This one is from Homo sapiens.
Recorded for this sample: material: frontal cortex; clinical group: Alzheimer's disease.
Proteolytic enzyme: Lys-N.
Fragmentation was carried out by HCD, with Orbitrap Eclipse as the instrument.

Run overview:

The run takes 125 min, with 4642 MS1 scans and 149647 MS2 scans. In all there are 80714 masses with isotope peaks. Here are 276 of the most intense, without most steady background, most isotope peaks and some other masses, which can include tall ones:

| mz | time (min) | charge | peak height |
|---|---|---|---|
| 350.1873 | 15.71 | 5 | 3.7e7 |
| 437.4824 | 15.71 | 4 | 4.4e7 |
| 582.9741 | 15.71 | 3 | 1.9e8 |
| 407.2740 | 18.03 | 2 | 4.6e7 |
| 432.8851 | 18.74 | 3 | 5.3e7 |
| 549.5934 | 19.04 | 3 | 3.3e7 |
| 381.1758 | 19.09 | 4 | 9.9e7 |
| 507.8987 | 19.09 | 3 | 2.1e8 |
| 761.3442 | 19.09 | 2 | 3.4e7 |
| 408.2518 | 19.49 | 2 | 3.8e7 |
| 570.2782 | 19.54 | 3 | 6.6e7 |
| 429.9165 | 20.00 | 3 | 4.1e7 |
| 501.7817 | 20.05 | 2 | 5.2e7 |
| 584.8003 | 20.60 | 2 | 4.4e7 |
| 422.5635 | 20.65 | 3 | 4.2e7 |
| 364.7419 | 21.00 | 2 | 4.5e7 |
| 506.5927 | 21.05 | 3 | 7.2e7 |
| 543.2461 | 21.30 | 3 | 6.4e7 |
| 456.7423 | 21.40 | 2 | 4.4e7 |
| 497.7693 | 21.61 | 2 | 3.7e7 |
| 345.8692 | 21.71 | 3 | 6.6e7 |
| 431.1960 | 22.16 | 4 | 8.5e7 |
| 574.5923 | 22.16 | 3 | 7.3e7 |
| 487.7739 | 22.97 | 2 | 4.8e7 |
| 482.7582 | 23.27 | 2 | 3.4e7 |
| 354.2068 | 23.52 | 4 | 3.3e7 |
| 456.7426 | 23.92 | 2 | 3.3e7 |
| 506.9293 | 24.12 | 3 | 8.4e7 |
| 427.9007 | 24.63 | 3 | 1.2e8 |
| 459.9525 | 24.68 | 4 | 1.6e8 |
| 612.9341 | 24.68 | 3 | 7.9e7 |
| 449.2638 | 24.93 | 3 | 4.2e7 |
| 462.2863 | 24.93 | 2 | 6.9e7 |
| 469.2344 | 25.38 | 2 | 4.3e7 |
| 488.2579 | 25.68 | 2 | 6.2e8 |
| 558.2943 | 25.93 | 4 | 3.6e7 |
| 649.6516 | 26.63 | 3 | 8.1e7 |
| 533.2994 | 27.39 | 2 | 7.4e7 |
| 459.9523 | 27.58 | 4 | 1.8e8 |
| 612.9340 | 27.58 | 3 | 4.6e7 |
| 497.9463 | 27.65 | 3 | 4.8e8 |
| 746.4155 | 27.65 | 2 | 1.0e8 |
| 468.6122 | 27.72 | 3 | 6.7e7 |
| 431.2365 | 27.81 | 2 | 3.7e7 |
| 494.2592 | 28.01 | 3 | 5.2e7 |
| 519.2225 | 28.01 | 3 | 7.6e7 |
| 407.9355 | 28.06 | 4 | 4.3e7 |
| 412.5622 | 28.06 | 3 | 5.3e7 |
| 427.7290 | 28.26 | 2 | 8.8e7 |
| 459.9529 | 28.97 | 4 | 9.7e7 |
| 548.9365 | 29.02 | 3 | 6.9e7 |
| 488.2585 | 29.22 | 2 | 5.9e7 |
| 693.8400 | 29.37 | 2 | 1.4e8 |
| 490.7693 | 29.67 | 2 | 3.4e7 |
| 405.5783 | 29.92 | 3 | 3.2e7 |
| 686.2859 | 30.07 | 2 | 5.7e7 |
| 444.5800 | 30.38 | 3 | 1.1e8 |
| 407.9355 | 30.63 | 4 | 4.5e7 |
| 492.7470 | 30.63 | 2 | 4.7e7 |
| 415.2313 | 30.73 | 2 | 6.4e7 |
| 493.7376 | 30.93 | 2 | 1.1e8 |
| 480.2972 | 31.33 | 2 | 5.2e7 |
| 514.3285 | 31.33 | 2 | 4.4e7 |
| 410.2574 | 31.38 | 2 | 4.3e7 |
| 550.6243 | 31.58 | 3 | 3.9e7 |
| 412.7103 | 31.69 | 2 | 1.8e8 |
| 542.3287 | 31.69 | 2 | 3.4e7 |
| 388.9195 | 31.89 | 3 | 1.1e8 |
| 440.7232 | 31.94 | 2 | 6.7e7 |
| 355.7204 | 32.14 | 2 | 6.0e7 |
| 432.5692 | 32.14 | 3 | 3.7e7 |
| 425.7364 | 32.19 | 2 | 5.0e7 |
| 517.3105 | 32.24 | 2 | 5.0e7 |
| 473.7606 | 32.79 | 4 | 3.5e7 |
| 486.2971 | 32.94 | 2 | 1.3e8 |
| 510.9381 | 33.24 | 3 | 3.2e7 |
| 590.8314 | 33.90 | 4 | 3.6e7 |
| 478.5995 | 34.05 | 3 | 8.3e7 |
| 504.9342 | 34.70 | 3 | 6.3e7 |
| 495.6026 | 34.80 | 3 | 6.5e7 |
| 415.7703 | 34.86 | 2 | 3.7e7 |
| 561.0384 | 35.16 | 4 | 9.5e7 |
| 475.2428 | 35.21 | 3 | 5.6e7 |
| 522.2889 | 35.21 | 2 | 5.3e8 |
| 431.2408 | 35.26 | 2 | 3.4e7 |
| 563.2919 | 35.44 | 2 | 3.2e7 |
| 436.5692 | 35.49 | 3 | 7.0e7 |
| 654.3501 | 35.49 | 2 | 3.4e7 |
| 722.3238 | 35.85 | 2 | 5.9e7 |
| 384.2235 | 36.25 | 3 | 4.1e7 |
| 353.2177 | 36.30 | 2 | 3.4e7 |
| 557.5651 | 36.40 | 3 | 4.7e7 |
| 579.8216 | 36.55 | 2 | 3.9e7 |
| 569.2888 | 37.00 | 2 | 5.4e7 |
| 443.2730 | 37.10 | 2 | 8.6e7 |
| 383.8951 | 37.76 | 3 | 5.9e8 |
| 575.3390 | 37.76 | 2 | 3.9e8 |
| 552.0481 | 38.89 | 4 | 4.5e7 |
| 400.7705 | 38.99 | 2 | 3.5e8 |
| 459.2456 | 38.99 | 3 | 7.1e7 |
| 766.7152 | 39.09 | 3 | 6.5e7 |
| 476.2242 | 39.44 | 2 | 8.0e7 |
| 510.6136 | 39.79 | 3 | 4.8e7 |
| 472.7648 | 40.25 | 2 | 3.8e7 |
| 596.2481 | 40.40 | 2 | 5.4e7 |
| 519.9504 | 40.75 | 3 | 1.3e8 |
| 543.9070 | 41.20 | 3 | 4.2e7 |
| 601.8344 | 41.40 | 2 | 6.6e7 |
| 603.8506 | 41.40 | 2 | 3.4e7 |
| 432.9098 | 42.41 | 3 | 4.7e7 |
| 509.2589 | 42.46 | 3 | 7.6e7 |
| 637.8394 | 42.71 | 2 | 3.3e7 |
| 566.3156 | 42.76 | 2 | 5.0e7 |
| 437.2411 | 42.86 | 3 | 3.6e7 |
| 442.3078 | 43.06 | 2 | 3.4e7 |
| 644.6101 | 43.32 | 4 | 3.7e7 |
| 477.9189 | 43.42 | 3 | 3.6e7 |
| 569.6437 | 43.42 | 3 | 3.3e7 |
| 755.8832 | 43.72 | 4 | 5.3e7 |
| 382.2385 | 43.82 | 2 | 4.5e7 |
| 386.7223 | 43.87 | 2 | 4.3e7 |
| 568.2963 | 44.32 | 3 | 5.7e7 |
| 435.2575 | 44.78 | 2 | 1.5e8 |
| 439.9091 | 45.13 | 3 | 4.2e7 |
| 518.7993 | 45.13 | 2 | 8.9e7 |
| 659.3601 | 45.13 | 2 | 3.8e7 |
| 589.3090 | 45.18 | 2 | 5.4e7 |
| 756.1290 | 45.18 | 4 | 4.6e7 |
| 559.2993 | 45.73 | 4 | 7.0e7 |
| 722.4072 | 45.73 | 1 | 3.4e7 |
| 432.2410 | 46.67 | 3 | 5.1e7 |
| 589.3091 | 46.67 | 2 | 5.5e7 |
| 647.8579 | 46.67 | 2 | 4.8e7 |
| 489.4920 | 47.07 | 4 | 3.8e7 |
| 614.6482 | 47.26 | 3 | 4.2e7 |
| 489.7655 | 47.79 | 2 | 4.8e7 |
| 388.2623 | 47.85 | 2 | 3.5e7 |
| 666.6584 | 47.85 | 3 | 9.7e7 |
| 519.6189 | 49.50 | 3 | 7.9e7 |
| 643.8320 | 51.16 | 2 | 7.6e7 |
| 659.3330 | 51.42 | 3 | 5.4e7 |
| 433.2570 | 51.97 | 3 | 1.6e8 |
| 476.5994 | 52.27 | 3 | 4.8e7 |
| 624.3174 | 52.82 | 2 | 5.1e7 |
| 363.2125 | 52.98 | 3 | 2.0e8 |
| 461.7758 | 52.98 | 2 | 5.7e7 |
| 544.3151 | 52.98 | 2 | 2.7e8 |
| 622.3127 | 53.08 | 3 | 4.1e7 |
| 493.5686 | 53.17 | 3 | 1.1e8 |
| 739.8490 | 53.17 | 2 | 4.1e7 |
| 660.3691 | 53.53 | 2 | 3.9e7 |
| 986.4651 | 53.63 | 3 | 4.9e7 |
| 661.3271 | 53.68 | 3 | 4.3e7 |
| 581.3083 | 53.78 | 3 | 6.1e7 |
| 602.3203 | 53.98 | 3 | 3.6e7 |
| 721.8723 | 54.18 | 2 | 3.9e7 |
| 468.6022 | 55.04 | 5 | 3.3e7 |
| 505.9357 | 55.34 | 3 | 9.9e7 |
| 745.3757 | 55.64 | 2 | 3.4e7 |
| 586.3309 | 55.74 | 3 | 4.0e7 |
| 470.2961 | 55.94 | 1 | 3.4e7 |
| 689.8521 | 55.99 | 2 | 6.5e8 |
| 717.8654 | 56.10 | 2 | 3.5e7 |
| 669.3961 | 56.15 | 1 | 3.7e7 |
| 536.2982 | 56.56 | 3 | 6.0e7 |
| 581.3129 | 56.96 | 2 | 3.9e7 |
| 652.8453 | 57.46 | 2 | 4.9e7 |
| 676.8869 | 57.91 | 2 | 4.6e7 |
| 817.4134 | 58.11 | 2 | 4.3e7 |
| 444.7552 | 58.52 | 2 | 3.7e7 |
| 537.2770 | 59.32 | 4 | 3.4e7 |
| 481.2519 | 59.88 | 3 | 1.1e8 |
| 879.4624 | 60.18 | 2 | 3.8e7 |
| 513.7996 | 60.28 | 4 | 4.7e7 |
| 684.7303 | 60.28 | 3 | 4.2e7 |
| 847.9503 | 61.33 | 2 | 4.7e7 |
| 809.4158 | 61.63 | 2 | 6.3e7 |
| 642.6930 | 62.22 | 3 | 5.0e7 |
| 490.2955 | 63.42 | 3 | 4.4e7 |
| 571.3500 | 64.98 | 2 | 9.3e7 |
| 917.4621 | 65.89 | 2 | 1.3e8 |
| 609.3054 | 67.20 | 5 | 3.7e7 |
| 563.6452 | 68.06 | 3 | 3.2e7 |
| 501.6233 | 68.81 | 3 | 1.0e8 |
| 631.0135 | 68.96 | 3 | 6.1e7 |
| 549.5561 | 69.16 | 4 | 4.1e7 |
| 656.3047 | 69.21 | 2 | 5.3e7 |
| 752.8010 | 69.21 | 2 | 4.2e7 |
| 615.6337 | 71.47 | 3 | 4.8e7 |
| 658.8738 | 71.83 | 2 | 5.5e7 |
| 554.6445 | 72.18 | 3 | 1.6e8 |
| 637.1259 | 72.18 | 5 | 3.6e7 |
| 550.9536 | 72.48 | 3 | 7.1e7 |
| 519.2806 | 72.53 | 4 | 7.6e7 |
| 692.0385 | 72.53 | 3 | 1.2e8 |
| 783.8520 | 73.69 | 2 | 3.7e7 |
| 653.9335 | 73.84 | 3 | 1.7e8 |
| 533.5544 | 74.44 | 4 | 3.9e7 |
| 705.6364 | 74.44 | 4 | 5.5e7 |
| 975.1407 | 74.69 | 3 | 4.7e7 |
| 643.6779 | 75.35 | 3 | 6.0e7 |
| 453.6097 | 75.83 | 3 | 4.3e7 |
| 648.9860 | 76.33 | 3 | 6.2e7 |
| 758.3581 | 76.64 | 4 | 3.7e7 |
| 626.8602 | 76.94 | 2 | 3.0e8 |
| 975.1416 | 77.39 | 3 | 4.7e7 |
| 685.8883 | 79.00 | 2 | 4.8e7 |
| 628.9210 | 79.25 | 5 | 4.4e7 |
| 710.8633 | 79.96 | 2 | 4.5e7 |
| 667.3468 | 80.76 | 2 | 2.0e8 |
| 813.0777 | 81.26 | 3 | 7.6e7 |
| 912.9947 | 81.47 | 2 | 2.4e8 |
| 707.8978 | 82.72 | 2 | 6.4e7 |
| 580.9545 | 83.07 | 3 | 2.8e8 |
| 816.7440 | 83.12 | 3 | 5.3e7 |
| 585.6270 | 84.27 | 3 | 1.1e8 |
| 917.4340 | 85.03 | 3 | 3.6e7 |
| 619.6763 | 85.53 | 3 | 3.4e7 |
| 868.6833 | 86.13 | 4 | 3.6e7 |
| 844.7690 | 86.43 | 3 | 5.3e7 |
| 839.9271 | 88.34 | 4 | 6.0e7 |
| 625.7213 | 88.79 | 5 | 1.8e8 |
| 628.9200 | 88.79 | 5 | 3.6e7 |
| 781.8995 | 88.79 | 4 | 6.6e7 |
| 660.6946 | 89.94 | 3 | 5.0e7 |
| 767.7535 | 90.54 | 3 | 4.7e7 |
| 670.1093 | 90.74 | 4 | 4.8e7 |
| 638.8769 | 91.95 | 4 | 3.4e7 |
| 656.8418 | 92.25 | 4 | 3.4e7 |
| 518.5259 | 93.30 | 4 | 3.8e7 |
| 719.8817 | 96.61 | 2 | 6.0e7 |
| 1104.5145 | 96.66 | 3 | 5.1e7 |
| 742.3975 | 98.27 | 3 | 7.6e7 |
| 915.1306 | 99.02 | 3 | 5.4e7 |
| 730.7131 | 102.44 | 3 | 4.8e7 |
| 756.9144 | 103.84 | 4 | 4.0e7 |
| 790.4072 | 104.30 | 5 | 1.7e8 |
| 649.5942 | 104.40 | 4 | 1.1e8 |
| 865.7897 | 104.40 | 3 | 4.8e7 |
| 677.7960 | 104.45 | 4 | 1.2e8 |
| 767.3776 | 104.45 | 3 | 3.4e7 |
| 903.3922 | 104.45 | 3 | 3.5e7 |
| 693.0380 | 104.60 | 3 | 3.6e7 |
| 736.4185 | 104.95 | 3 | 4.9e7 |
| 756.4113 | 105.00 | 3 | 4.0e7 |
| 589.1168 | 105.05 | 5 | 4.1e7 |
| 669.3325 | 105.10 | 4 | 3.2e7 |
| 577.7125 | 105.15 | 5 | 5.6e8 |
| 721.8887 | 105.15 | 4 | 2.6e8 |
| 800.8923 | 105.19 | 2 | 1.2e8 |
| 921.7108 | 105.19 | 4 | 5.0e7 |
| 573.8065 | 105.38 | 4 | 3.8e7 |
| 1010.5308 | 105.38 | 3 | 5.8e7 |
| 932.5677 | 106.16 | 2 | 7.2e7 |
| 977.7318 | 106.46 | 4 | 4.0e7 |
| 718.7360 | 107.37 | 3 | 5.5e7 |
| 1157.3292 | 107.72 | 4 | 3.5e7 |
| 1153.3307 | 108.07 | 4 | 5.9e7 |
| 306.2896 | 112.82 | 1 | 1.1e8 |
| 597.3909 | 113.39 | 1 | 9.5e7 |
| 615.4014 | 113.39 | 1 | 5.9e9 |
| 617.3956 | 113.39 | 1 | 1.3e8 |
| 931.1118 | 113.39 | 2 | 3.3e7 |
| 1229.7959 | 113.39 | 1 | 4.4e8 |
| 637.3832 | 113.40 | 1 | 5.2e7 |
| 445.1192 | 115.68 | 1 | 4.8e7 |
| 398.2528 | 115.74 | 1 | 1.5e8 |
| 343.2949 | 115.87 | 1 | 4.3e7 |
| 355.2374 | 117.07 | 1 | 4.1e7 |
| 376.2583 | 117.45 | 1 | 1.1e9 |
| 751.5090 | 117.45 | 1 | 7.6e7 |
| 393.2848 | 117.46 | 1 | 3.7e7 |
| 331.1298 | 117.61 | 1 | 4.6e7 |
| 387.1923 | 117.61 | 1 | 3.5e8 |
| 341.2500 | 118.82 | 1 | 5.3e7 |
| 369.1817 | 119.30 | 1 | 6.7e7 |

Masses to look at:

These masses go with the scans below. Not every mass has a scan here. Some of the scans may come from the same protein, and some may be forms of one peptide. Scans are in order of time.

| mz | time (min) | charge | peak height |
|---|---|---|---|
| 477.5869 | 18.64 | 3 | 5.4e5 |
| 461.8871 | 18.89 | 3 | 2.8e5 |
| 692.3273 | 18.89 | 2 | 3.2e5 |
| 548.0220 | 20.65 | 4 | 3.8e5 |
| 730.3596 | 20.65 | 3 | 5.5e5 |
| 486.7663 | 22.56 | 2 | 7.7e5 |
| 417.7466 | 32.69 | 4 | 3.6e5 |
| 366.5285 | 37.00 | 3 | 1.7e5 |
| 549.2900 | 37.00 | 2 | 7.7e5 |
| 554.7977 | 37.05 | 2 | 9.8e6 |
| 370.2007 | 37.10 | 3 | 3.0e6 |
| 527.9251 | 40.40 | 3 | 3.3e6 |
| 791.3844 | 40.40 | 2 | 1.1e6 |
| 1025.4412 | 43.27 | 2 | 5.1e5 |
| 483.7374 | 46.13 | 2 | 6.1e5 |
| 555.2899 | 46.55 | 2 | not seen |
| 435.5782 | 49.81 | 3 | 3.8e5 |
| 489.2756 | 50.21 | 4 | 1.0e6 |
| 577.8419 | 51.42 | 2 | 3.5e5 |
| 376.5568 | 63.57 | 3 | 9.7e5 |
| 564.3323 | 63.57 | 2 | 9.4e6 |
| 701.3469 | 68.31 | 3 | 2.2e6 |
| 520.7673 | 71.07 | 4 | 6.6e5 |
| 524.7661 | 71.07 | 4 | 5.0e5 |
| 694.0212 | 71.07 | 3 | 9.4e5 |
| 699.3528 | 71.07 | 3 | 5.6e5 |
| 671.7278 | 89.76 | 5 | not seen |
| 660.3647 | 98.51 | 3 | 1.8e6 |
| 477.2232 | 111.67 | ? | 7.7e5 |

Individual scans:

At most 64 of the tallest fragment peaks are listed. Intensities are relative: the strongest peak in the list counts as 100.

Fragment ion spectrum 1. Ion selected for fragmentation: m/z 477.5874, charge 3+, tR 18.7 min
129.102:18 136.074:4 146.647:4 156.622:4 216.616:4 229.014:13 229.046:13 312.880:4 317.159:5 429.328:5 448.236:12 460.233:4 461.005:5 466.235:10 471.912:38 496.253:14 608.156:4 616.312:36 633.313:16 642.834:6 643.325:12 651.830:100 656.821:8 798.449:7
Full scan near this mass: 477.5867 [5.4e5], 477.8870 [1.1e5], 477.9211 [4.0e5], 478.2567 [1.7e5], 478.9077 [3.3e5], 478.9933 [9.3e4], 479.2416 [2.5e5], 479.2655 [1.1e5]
Putative peptide: KAARELEHSRYA 90%
Protein: ATPase family AAA domain-containing protein 3A (ATAD3A, Q9NVI7) (or a close relative)
Assignments: 496.253 is y4; 633.313 is y5 +H; 317.159 is y5²⁺; 616.312 is y10²⁺; 651.830 is y11²⁺ +A; 798.449 is b7; 642.834 is y11-H2O²⁺; 643.325 is y11-NH3²⁺; 471.912 is parent-NH3³⁺; 136.074 is Y immonium

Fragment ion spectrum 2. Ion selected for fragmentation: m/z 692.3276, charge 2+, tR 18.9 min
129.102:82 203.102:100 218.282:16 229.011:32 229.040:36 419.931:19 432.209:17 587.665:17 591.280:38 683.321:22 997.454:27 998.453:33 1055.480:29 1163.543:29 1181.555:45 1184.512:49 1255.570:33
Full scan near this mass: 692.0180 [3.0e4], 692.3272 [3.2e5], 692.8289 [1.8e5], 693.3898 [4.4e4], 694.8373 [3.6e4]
Putative peptide: KAEGPGRGDEPSPS 90%
Protein: ATPase family AAA domain-containing protein 3A (ATAD3A, Q9NVI7)
Assignments: 203.102 is y2 +PS; 998.453 is y10; 1055.480 is y11 +G; 1184.512 is y12 +E; 1255.570 is y13 +A; 997.454 is b10; 1181.555 is b12 +PS; 591.280 is b12²⁺; 1163.543 is b12-H2O; 683.321 is parent-H2O²⁺

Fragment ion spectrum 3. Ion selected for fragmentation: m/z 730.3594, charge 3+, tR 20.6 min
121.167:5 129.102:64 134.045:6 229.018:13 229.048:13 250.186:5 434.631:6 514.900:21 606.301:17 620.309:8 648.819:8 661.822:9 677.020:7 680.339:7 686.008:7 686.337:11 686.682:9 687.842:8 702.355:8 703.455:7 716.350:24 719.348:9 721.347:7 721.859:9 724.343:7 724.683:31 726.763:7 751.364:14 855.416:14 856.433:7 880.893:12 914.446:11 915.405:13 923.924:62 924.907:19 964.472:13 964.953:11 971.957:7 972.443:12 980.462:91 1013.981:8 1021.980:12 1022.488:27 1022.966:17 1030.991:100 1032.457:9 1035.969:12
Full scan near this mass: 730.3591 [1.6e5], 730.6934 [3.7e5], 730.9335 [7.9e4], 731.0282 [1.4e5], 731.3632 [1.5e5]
Putative peptide: KTLSEETRQHQARAQYQD 90%
Protein: ATPase family AAA domain-containing protein 3A (ATAD3A, Q9NVI7) (or a close relative)
Assignments: 134.045 is y1 +D; 751.364 is y12²⁺; 923.924 is y15²⁺ +SEE; 980.462 is y16²⁺ +L; 1030.991 is y17²⁺ +T; 964.472 is b16²⁺; 915.405 is y15-NH3²⁺; 971.957 is y16-NH3²⁺; 1021.980 is y17-H2O²⁺; 1022.488 is y17-NH3²⁺; 724.343 is parent-H2O³⁺; 724.683 is parent-NH3³⁺

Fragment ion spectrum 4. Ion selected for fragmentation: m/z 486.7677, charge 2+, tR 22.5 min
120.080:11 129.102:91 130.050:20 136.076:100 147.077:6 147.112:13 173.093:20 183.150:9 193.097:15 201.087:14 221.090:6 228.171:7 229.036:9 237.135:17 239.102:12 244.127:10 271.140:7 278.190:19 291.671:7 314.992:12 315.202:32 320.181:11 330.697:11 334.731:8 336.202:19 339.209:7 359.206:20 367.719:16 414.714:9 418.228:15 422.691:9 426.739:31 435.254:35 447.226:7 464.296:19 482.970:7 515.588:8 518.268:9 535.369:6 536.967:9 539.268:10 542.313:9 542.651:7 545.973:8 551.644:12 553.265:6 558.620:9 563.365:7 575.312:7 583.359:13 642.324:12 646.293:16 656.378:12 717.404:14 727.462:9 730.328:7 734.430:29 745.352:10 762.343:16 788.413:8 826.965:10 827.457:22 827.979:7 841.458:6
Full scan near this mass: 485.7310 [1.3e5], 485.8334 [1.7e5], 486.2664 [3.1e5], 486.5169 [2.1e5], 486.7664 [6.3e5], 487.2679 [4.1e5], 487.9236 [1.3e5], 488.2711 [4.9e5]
Putative peptide: KVVHVNGYG 99%
Protein: Dihydrolipoyl dehydrogenase, mitochondrial (DLD, P09622)
Assignments: 239.102 is y2 +YG; 646.293 is y6; 228.171 is b2 +KV; 464.296 is b4 +VH; 563.365 is b5 +V; 339.209 is b6²⁺ +N; 734.430 is b7 +G; 367.719 is b7²⁺; 221.090 is y2-H2O; 330.697 is b6-NH3²⁺; 717.404 is b7-NH3; 359.206 is b7-NH3²⁺; 535.369 is a5; 271.140 is int. VNG; 336.202 is int. VVH; 136.076 is Y immonium

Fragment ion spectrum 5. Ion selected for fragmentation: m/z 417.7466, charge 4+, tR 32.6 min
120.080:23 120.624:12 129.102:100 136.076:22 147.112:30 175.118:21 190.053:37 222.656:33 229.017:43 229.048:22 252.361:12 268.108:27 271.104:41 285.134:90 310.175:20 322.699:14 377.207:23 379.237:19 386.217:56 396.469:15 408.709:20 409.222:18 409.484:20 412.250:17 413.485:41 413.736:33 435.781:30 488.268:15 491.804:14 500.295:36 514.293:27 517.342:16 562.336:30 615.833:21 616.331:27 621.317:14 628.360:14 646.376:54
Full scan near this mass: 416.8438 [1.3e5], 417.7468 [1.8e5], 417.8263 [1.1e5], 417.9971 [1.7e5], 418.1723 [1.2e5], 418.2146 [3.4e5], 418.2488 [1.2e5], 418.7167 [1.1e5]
Putative peptide: KRQQQELIAELRR 99%
Protein: Formin-like protein 2 (FMNL2, Q96PY5)
Assignments: 175.118 is y1 +R; 222.656 is y3²⁺ +LR; 322.699 is y5²⁺ +AE; 379.237 is y6²⁺ +I; 435.781 is y7²⁺ +L; 500.295 is y8²⁺ +E; 628.360 is y10²⁺ +QQ; 413.485 is parent-NH3⁴⁺; 413.736 is parent-NH3⁴⁺ 13C

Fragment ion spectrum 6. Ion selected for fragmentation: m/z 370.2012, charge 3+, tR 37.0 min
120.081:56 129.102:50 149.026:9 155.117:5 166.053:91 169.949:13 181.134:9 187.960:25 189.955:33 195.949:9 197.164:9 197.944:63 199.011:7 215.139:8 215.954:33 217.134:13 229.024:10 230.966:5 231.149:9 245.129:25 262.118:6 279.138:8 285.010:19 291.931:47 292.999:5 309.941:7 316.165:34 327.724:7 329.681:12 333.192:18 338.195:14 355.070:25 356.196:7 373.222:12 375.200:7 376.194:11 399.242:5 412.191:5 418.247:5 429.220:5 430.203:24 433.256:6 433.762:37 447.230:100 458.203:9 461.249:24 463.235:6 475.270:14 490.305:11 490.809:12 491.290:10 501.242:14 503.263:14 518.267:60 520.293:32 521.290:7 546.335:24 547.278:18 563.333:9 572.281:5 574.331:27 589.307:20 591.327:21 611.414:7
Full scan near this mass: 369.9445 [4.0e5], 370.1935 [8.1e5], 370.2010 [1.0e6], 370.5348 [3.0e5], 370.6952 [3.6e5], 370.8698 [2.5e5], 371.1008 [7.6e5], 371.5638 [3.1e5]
Putative peptide: KFPFAANSRA 99%
Protein: Dihydrolipoyl dehydrogenase, mitochondrial (DLD, P09622)
Assignments: 333.192 is y3 +SRA; 447.230 is y4 +N; 518.267 is y5 +A; 589.307 is y6 +A; 373.222 is b3 +KFP; 520.293 is b4 +F; 591.327 is b5 +A; 316.165 is y3-NH3; 429.220 is y4-H2O; 430.203 is y4-NH3; 501.242 is y5-NH3; 572.281 is y6-NH3; 356.196 is b3-NH3; 503.263 is b4-NH3; 563.333 is a5; 463.235 is int. FPFA; 120.081 is F immonium

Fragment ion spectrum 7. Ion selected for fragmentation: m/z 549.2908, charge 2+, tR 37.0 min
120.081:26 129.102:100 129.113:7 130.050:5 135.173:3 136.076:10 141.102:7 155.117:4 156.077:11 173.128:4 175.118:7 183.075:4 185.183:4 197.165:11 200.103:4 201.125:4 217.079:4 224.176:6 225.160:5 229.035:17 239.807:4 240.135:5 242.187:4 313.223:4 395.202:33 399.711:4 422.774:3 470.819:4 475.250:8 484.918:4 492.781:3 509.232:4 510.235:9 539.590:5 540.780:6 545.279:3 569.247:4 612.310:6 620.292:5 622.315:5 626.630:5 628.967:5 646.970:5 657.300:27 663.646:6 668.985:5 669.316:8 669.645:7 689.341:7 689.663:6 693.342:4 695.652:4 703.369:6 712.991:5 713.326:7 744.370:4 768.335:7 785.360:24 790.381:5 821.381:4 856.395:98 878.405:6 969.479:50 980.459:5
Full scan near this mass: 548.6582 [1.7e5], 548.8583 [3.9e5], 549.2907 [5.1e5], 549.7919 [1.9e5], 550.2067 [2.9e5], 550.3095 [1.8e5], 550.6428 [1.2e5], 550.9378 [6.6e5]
Putative peptide: KLAQFDYGR 99%
Protein: ATPase family AAA domain-containing protein 3A (ATAD3A, Q9NVI7) (or a close relative)
Assignments: 175.118 is y1 +R; 395.202 is y3 +YG; 510.235 is y4 +D; 657.300 is y5 +F; 785.360 is y6 +Q; 856.395 is y7 +A; 969.479 is y8 +L; 242.187 is b2 +KL; 313.223 is b3 +A; 703.369 is b6 +QFD; 768.335 is y6-NH3; 224.176 is b2-H2O; 225.160 is b2-NH3; 540.780 is parent-NH3²⁺; 200.103 is int. AQ; 120.081 is F immonium; 129.113 is R immonium; 136.076 is Y immonium

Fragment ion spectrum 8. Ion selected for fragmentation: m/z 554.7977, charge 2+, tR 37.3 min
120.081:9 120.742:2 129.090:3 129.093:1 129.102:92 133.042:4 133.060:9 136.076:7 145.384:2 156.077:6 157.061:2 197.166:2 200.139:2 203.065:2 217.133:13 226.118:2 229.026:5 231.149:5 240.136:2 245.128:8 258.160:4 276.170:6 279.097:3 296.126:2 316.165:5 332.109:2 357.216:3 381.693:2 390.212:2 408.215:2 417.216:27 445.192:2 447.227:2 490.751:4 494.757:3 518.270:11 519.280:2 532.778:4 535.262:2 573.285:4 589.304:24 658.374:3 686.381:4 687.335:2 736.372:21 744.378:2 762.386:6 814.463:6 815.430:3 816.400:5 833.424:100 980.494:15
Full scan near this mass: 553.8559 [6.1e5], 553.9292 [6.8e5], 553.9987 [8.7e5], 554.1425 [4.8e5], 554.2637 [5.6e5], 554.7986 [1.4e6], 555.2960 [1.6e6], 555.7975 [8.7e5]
The same neutral mass as scan 6, at another charge and at about the same time. Shared peaks include that scan's y4, y5 and y6.
Putative peptide: KFPFAANSRA 99%
Protein: Dihydrolipoyl dehydrogenase, mitochondrial (DLD, P09622)
Assignments: 447.227 is y4; 518.270 is y5 +A; 589.304 is y6 +A; 736.372 is y7 +F; 833.424 is y8 +P; 417.216 is y8²⁺; 980.494 is y9 +F; 490.751 is y9²⁺; 276.170 is b2 +KF; 816.400 is y8-NH3; 408.215 is y8-H2O²⁺; 258.160 is b2-H2O; 217.133 is int. FP-CO; 245.128 is int. FP; 316.165 is int. PFA; 120.081 is F immonium

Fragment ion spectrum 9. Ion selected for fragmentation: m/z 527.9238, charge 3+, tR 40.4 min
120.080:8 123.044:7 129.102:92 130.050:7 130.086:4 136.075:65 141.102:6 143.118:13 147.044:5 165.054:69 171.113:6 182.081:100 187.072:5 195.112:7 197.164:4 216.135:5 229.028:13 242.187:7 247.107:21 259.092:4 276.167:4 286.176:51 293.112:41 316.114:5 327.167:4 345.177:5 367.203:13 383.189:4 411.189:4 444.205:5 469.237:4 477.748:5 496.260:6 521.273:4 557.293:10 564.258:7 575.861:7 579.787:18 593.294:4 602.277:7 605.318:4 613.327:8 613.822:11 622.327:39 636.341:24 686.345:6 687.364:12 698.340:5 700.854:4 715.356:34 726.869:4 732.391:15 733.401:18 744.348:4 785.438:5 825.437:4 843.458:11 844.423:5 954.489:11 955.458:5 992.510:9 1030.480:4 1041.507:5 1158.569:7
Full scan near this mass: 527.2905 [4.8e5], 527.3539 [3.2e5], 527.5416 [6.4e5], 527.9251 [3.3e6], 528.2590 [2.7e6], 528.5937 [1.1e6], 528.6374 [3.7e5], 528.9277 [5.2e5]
Putative peptide: KSEEQLKEEGIEY 99%
Protein: Dihydrolipoyl dehydrogenase, mitochondrial (DLD, P09622)
Assignments: 182.081 is y1 +Y; 216.135 is b2 +KS; 345.177 is b3 +E; 602.277 is b5 +EQ; 715.356 is b6 +L; 843.458 is b7 +K; 1158.569 is b10 +EEG; 579.787 is b10²⁺; 700.854 is b12²⁺ +IE; 293.112 is y2-H2O; 327.167 is b3-H2O; 698.340 is b6-NH3; 825.437 is b7-H2O; 954.489 is b8-H2O; 955.458 is b8-NH3; 477.748 is b8-H2O²⁺; 687.364 is a6; 316.114 is int. EEG; 136.075 is Y immonium

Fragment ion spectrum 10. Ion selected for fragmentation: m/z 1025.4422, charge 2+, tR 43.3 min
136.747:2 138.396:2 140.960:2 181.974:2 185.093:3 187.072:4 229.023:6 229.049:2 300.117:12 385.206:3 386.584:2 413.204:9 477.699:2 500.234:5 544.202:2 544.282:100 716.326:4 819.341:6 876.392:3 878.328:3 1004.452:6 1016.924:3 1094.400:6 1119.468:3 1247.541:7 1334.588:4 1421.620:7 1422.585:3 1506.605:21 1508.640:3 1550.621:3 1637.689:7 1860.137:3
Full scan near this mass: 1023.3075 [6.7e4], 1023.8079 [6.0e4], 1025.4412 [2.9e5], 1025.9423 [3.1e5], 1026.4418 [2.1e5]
Putative peptide: [Acetyl]-AADISESSGADC[Carbamidomethyl]KGDPRNSA 99%
Protein: Density-regulated protein (DENR, O43583)
Assignments: 544.282 is y5; 716.326 is y7 +GD; 1004.452 is y9 +C[Carbamidomethyl]K; 1119.468 is y10 +D; 1247.541 is y12 +GA; 1334.588 is y13 +S; 1421.620 is y14 +S; 1550.621 is y15 +E; 1637.689 is y16 +S; 819.341 is y16²⁺; 185.093 is b2 +[Acetyl]-AA; 300.117 is b3 +D; 413.204 is b4 +I; 500.234 is b5 +S; 1506.605 is b15; 385.206 is a4; 1016.924 is parent-NH3²⁺; 187.072 is int. AD

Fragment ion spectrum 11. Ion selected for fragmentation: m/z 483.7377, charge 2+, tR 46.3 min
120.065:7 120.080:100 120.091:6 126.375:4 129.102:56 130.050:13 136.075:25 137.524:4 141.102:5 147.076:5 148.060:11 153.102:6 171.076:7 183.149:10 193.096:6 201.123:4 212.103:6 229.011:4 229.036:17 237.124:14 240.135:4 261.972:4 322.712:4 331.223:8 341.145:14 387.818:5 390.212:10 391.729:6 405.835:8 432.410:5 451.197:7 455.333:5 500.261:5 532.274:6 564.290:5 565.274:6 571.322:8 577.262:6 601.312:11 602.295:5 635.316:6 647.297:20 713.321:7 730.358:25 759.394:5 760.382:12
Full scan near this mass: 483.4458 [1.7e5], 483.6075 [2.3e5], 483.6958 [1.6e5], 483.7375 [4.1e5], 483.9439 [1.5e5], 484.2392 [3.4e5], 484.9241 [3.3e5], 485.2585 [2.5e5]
Putative peptide: KNFPNEFA 50%
Protein: Density-regulated protein (DENR, O43583), if the peptide is right
Assignments: 237.124 is y2 +FA; 577.262 is y5 +PNE; 390.212 is b3 +KNF; 601.312 is b5 +PN; 730.358 is b6 +E; 713.321 is b6-NH3; 341.145 is int. PNE; 120.080 is F immonium

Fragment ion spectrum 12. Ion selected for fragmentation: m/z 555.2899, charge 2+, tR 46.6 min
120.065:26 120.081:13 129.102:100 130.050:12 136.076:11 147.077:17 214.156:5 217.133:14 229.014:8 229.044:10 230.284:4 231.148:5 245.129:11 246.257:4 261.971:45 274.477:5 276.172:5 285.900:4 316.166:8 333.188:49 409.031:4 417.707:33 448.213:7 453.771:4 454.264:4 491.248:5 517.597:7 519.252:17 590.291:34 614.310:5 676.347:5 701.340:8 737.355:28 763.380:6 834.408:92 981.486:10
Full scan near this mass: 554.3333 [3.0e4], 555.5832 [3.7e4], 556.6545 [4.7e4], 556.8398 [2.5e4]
Against scan 6, the neutral mass is about 0.98 Da heavier. Recurring here: that scan's y3. Shifted by that mass: that scan's y4 to 448.213, y5 to 519.252, y6 to 590.291.
Putative peptide: KFPFAAN[Deamidated]SRA 99%
Protein: Dihydrolipoyl dehydrogenase, mitochondrial (DLD, P09622)
Assignments: 333.188 is y3 +SRA; 448.213 is y4 +N[Deamidated]; 519.252 is y5 +A; 590.291 is y6 +A; 737.355 is y7 +F; 834.408 is y8 +P; 417.707 is y8²⁺; 981.486 is y9 +F; 491.248 is y9²⁺; 276.172 is b2 +KF; 316.166 is y3-NH3; 217.133 is int. FP-CO; 245.129 is int. FP; 120.081 is F immonium

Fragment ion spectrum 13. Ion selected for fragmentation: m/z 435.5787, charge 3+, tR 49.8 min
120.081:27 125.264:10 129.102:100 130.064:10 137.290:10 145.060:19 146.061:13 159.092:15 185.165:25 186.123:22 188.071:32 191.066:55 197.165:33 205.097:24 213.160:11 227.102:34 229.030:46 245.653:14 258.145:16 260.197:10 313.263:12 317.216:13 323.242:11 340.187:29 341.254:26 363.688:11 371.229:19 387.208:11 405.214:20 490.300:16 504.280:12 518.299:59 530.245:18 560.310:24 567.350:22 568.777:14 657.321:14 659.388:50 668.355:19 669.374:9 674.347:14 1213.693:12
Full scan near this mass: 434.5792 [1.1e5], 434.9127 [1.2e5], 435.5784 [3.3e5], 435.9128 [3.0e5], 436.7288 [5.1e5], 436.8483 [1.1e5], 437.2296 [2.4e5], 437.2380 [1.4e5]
Putative peptide: KEFILNNEGKL 99%
Protein: Formin-like protein 2 (FMNL2, Q96PY5)
Assignments: 260.197 is y2 +KL; 317.216 is y3 +G; 560.310 is y5 +NE; 674.347 is y6 +N; 258.145 is b2 +KE; 405.214 is b3 +F; 518.299 is b4 +I; 657.321 is y6-NH3; 387.208 is b3-H2O; 490.300 is a4; 120.081 is F immonium

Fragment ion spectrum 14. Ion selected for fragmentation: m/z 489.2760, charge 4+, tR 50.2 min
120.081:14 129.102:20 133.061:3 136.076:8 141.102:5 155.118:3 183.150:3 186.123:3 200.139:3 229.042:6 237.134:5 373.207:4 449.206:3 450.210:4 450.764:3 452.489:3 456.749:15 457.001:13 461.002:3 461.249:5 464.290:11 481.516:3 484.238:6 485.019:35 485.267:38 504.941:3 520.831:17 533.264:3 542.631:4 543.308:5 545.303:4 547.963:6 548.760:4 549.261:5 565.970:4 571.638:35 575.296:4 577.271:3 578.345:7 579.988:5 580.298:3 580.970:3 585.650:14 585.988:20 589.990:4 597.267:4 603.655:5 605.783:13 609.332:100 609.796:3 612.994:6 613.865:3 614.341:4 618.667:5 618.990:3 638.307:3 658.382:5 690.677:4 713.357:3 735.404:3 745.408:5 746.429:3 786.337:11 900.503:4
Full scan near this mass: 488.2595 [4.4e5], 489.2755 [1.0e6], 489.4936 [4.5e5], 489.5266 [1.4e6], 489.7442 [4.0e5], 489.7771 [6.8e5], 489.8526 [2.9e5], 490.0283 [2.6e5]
Putative peptide: KAERENADIIREQIRL 99%
Protein: ATPase family AAA domain-containing protein 3A (ATAD3A, Q9NVI7) (or a close relative)
Assignments: 658.382 is y5; 464.290 is y7²⁺ +IR; 520.831 is y8²⁺ +I; 578.345 is y9²⁺ +D; 613.865 is y10²⁺ +A; 735.404 is y12²⁺ +EN; 542.631 is y13³⁺ +R; 585.650 is y14³⁺ +E; 609.332 is y15³⁺ +A; 200.139 is b2 +KA; 449.206 is b8-NH3²⁺; 485.019 is parent-NH3⁴⁺; 485.267 is parent-NH3⁴⁺ 13C; 585.988 is y14³⁺ 13C

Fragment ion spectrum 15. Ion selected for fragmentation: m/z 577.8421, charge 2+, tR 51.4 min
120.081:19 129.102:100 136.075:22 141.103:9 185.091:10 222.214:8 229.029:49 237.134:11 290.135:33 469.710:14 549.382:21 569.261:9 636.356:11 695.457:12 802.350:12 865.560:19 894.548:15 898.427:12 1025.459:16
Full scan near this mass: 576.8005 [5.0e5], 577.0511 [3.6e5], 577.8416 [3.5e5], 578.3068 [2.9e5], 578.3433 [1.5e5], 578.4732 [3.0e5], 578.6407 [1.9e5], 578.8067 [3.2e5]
Putative peptide: KKPLDIGLPSS 60%
Protein: Glutamate receptor ionotropic, NMDA 2B (GRIN2B, Q13224), if the peptide is right
Assignments: 290.135 is y3 +PSS; 695.457 is b6; 865.560 is b8 +GL

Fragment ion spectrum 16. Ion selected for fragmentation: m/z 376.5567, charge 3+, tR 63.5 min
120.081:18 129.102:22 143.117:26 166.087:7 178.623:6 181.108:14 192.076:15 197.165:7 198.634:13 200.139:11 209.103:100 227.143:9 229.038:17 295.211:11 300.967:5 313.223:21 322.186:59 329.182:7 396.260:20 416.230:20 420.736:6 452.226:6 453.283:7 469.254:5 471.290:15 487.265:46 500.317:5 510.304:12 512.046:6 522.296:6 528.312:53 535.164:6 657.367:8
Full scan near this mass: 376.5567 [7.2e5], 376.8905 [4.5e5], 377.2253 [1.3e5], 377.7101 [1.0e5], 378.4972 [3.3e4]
Putative peptide: KALTGGIAHLF 99%
Protein: Dihydrolipoyl dehydrogenase, mitochondrial (DLD, P09622)
Assignments: 166.087 is y1 +F; 416.230 is y3 +HL; 487.265 is y4 +A; 657.367 is y6 +GI; 200.139 is b2 +KA; 313.223 is b3 +L; 471.290 is b5 +TG; 528.312 is b6 +G; 469.254 is y4-H2O; 295.211 is b3-H2O; 396.260 is b4-H2O; 198.634 is b4-H2O²⁺; 453.283 is b5-H2O; 227.143 is b5-H2O²⁺; 510.304 is b6-H2O; 500.317 is a6; 181.108 is int. AH-CO; 209.103 is int. AH; 322.186 is int. IAH; 329.182 is int. LTGG; 120.081 is F immonium

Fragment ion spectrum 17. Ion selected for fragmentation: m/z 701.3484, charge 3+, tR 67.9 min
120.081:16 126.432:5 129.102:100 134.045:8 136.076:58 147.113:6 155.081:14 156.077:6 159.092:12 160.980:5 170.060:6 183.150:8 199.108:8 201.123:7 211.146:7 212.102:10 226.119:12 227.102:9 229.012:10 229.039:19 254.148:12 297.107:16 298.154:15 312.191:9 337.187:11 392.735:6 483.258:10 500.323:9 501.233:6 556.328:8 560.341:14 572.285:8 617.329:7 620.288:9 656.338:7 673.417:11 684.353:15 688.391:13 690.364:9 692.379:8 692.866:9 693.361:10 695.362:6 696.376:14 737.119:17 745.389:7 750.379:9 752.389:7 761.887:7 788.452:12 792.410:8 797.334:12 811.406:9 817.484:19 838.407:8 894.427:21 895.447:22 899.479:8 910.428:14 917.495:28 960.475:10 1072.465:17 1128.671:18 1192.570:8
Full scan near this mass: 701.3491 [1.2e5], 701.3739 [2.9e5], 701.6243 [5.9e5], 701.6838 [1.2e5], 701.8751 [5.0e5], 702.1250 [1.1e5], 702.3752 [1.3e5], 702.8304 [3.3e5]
Putative peptide: KWPEVDDDSIEDLGEVKK 90%
Protein: Density-regulated protein (DENR, O43583)
Assignments: 147.113 is y1 +K; 560.341 is y5; 673.417 is y6 +L; 788.452 is y7 +D; 917.495 is y8 +E; 894.427 is y16²⁺; 1072.465 is b9; 129.102 is y1-H2O; 899.479 is y8-H2O; 298.154 is b2-NH3; 159.092 is W immonium

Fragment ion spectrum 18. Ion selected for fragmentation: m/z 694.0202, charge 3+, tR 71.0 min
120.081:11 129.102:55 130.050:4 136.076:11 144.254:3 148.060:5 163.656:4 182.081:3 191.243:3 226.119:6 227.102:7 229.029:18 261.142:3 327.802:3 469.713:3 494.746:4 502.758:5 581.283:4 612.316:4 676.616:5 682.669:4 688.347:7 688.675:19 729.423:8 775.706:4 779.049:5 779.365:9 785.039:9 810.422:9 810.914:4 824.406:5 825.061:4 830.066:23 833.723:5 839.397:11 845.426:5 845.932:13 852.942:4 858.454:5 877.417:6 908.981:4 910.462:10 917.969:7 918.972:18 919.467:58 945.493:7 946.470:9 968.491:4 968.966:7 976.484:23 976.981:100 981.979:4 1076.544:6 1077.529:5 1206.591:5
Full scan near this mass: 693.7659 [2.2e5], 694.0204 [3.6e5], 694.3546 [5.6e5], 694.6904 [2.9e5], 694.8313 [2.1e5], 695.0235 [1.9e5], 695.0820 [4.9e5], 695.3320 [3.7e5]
Putative peptide: KDFASRGIEMSEVRLNLD 90%
Protein: Dihydrolipoyl dehydrogenase, mitochondrial (DLD, P09622)
Assignments: 729.423 is y6; 858.454 is y7 +E; 945.493 is y8 +S; 1076.544 is y9 +M; 688.347 is y12²⁺ +GIE; 845.426 is y15²⁺ +ASR; 918.972 is y16²⁺ +F; 976.484 is y17²⁺ +D; 502.758 is b9²⁺; 910.462 is y16-NH3²⁺; 226.119 is b2-H2O; 227.102 is b2-NH3; 120.081 is F immonium

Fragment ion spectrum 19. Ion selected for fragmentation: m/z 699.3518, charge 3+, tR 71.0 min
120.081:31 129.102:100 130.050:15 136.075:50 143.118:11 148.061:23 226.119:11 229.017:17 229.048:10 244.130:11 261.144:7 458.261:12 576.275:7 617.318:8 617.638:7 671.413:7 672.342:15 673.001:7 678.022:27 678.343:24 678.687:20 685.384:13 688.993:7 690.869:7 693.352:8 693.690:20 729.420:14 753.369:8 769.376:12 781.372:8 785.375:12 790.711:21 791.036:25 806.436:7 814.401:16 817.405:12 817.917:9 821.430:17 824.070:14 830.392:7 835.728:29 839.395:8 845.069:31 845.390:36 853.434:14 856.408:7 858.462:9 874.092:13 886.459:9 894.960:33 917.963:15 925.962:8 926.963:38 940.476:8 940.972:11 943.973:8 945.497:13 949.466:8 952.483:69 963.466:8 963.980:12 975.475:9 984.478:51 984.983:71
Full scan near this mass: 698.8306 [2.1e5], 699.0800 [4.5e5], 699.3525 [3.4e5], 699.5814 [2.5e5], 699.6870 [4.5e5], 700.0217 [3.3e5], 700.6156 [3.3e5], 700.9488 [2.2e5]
Against scan 18, this peptide measures about 15.99 Da heavier. Recurring here: that scan's y6, y7 and y8. Shifted by that mass, divided by the ion's charge: scan 18's y15²⁺ to 853.434, y16²⁺ to 926.963, y17²⁺ to 984.478.
Putative peptide: KDFASRGIEM[Oxidation]SEVRLNLD 90%
Protein: Dihydrolipoyl dehydrogenase, mitochondrial (DLD, P09622)
Assignments: 729.420 is y6; 858.462 is y7 +E; 945.497 is y8 +S; 817.917 is y14²⁺; 853.434 is y15²⁺ +A; 926.963 is y16²⁺ +F; 984.478 is y17²⁺ +D; 244.130 is b2 +KD; 576.275 is b10²⁺; 821.430 is y15-CH4SO²⁺; 894.960 is y16-CH4SO²⁺; 917.963 is y16-H2O²⁺; 952.483 is y17-CH4SO²⁺; 975.475 is y17-H2O²⁺; 226.119 is b2-H2O; 678.022 is parent-CH4SO³⁺; 693.352 is parent-H2O³⁺; 693.690 is parent-NH3³⁺; 120.081 is F immonium; 984.983 is y17²⁺ 13C

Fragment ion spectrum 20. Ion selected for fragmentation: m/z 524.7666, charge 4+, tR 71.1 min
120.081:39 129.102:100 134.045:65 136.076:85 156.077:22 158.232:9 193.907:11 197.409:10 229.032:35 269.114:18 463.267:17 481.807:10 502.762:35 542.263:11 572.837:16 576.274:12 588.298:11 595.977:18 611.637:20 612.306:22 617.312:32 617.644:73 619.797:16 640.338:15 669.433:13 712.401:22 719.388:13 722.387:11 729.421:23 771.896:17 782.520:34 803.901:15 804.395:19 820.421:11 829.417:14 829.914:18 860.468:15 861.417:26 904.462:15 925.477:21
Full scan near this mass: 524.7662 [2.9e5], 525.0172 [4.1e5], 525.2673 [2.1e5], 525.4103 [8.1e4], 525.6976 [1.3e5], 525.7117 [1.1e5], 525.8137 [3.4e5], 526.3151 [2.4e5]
Putative peptide: KDFASRGIEM[Oxidation]SEVRLNLD 90%
Protein: Dihydrolipoyl dehydrogenase, mitochondrial (DLD, P09622)
Assignments: 134.045 is y1 +D; 729.421 is y6; 502.762 is b9²⁺; 576.274 is b10²⁺ +M[Oxidation]; 619.797 is b11²⁺ +S; 925.477 is b16²⁺; 617.312 is b16³⁺; 712.401 is y6-NH3; 120.081 is F immonium

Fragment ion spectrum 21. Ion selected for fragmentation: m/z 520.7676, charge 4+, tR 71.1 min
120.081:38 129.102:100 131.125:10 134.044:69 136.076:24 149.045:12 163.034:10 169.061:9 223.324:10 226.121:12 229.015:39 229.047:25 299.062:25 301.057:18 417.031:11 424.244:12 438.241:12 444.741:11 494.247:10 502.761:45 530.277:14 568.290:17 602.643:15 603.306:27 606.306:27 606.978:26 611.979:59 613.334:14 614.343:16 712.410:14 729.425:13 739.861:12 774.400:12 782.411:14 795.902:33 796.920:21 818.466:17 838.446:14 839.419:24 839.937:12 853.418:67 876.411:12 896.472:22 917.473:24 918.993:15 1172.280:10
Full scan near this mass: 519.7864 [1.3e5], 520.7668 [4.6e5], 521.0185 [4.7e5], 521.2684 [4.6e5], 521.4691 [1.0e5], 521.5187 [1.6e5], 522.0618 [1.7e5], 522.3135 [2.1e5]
Against scan 20, this peptide measures about 16.00 Da lighter. Shared peaks include scan 20's b9²⁺, y1 and y6. Shifted by that mass, divided by the ion's charge: that scan's b16²⁺ to 917.473, b16³⁺ to 611.979.
Putative peptide: KDFASRGIEMSEVRLNLD 90%
Protein: Dihydrolipoyl dehydrogenase, mitochondrial (DLD, P09622)
Assignments: 134.044 is y1 +D; 729.425 is y6; 603.306 is y10²⁺; 438.241 is b8²⁺; 502.761 is b9²⁺ +E; 568.290 is b10²⁺ +M; 917.473 is b16²⁺; 611.979 is b16³⁺; 613.334 is y5-NH3; 712.410 is y6-NH3; 226.121 is b2-H2O; 494.247 is b9-NH3²⁺; 120.081 is F immonium

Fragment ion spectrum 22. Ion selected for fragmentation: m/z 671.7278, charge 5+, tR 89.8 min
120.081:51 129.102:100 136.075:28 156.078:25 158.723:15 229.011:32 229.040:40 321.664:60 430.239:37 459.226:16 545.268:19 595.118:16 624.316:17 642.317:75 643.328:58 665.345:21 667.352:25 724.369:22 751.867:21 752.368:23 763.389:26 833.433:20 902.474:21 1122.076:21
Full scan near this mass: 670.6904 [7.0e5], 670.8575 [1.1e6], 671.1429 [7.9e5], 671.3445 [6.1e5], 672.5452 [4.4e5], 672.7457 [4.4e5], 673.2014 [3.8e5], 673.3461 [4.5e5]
Putative peptide: not identified

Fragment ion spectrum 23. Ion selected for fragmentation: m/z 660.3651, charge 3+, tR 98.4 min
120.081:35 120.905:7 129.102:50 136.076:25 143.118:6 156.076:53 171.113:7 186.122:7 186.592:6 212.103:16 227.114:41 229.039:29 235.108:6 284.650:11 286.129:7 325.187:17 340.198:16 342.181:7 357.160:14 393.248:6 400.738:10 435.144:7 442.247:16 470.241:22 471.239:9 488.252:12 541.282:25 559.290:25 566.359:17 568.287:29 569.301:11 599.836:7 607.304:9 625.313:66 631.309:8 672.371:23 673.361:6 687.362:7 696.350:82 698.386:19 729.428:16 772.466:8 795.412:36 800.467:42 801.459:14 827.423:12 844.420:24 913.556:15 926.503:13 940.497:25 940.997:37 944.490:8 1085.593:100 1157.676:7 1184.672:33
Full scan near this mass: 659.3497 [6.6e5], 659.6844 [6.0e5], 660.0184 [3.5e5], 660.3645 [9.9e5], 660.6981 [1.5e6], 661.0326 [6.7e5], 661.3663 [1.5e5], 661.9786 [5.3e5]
Putative peptide: KIPNIYAIGDVVAGPMLAH 99%
Protein: Dihydrolipoyl dehydrogenase, mitochondrial (DLD, P09622)
Assignments: 156.076 is y1 +H; 227.114 is y2 +A; 340.198 is y3 +L; 471.239 is y4 +M; 568.287 is y5 +P; 284.650 is y5²⁺; 625.313 is y6 +G; 696.350 is y7 +A; 795.412 is y8 +V; 566.359 is b5; 729.428 is b6 +Y; 800.467 is b7 +A; 400.738 is b7²⁺; 913.556 is b8 +I; 1085.593 is b10 +GD; 1184.672 is b11 +V; 143.118 is int. IG-CO; 171.113 is int. IG; 212.103 is int. PN; 235.108 is int. YA; 325.187 is int. IPN; 357.160 is int. AGPM; 488.252 is int. PNIY; 559.290 is int. PNIYA; 672.371 is int. PNIYAI; 136.076 is Y immonium

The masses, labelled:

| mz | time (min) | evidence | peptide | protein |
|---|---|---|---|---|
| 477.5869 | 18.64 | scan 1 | KAARELEHSRYA | ATAD3A (or a close relative) |
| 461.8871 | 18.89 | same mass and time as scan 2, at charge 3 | KAEGPGRGDEPSPS | ATAD3A |
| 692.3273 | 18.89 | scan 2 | KAEGPGRGDEPSPS | ATAD3A |
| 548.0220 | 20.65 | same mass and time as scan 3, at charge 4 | KTLSEETRQHQARAQYQD | ATAD3A (or a close relative) |
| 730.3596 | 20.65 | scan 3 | KTLSEETRQHQARAQYQD | ATAD3A (or a close relative) |
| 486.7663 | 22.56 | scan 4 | KVVHVNGYG | DLD |
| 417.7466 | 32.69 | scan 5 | KRQQQELIAELRR | FMNL2 |
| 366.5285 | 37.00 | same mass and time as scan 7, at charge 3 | KLAQFDYGR | ATAD3A (or a close relative) |
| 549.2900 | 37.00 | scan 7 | KLAQFDYGR | ATAD3A (or a close relative) |
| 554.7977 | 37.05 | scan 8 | KFPFAANSRA | DLD |
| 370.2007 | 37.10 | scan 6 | KFPFAANSRA | DLD |
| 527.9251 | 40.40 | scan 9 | KSEEQLKEEGIEY | DLD |
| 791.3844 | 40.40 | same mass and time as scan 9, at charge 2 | KSEEQLKEEGIEY | DLD |
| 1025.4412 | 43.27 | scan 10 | [Acetyl]-AADISESSGADC[Carbamidomethyl]KGDPRNSA | DENR |
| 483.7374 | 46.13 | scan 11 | KNFPNEFA (uncertain) | DENR, if the peptide is right |
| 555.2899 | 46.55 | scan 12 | KFPFAAN[Deamidated]SRA | DLD |
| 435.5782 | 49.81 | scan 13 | KEFILNNEGKL | FMNL2 |
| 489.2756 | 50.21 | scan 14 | KAERENADIIREQIRL | ATAD3A (or a close relative) |
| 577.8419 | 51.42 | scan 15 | KKPLDIGLPSS (uncertain) | GRIN2B, if the peptide is right |
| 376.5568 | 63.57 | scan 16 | KALTGGIAHLF | DLD |
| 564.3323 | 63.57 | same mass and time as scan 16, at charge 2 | KALTGGIAHLF | DLD |
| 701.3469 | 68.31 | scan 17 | KWPEVDDDSIEDLGEVKK | DENR |
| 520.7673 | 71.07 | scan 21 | KDFASRGIEMSEVRLNLD | DLD |
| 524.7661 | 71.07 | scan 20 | KDFASRGIEM[Oxidation]SEVRLNLD | DLD |
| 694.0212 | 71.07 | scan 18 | KDFASRGIEMSEVRLNLD | DLD |
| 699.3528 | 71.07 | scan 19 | KDFASRGIEM[Oxidation]SEVRLNLD | DLD |
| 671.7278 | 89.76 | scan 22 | not assigned | - |
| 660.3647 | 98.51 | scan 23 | KIPNIYAIGDVVAGPMLAH | DLD |
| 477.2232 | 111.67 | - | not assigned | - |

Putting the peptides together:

- Scans 1, 2, 3, 7 and 14: 5 peptides of ATPase family AAA domain-containing protein 3A (ATAD3A, Q9NVI7). These scans cover residues 60-71, 117-134, 198-213, 505-513 and 573-586 of its 586 residues. 4 of the peptides could also come from a close relative.
- Scans 4, 6, 8, 9, 12, 16, 18, 19, 20, 21 and 23: 6 peptides of Dihydrolipoyl dehydrogenase, mitochondrial (DLD, P09622). These scans cover residues 104-121, 132-142, 146-154, 346-364, 404-416 and 420-429 of its 509 residues.
- Scans 5 and 13: 2 peptides of Formin-like protein 2 (FMNL2, Q96PY5). These scans cover residues 927-937 and 1022-1034 of its 1086 residues.
- Scans 10 and 17: 2 peptides of Density-regulated protein (DENR, O43583). These scans cover residues 2-21 and 181-198 of its 198 residues. Scan 11 may belong here too.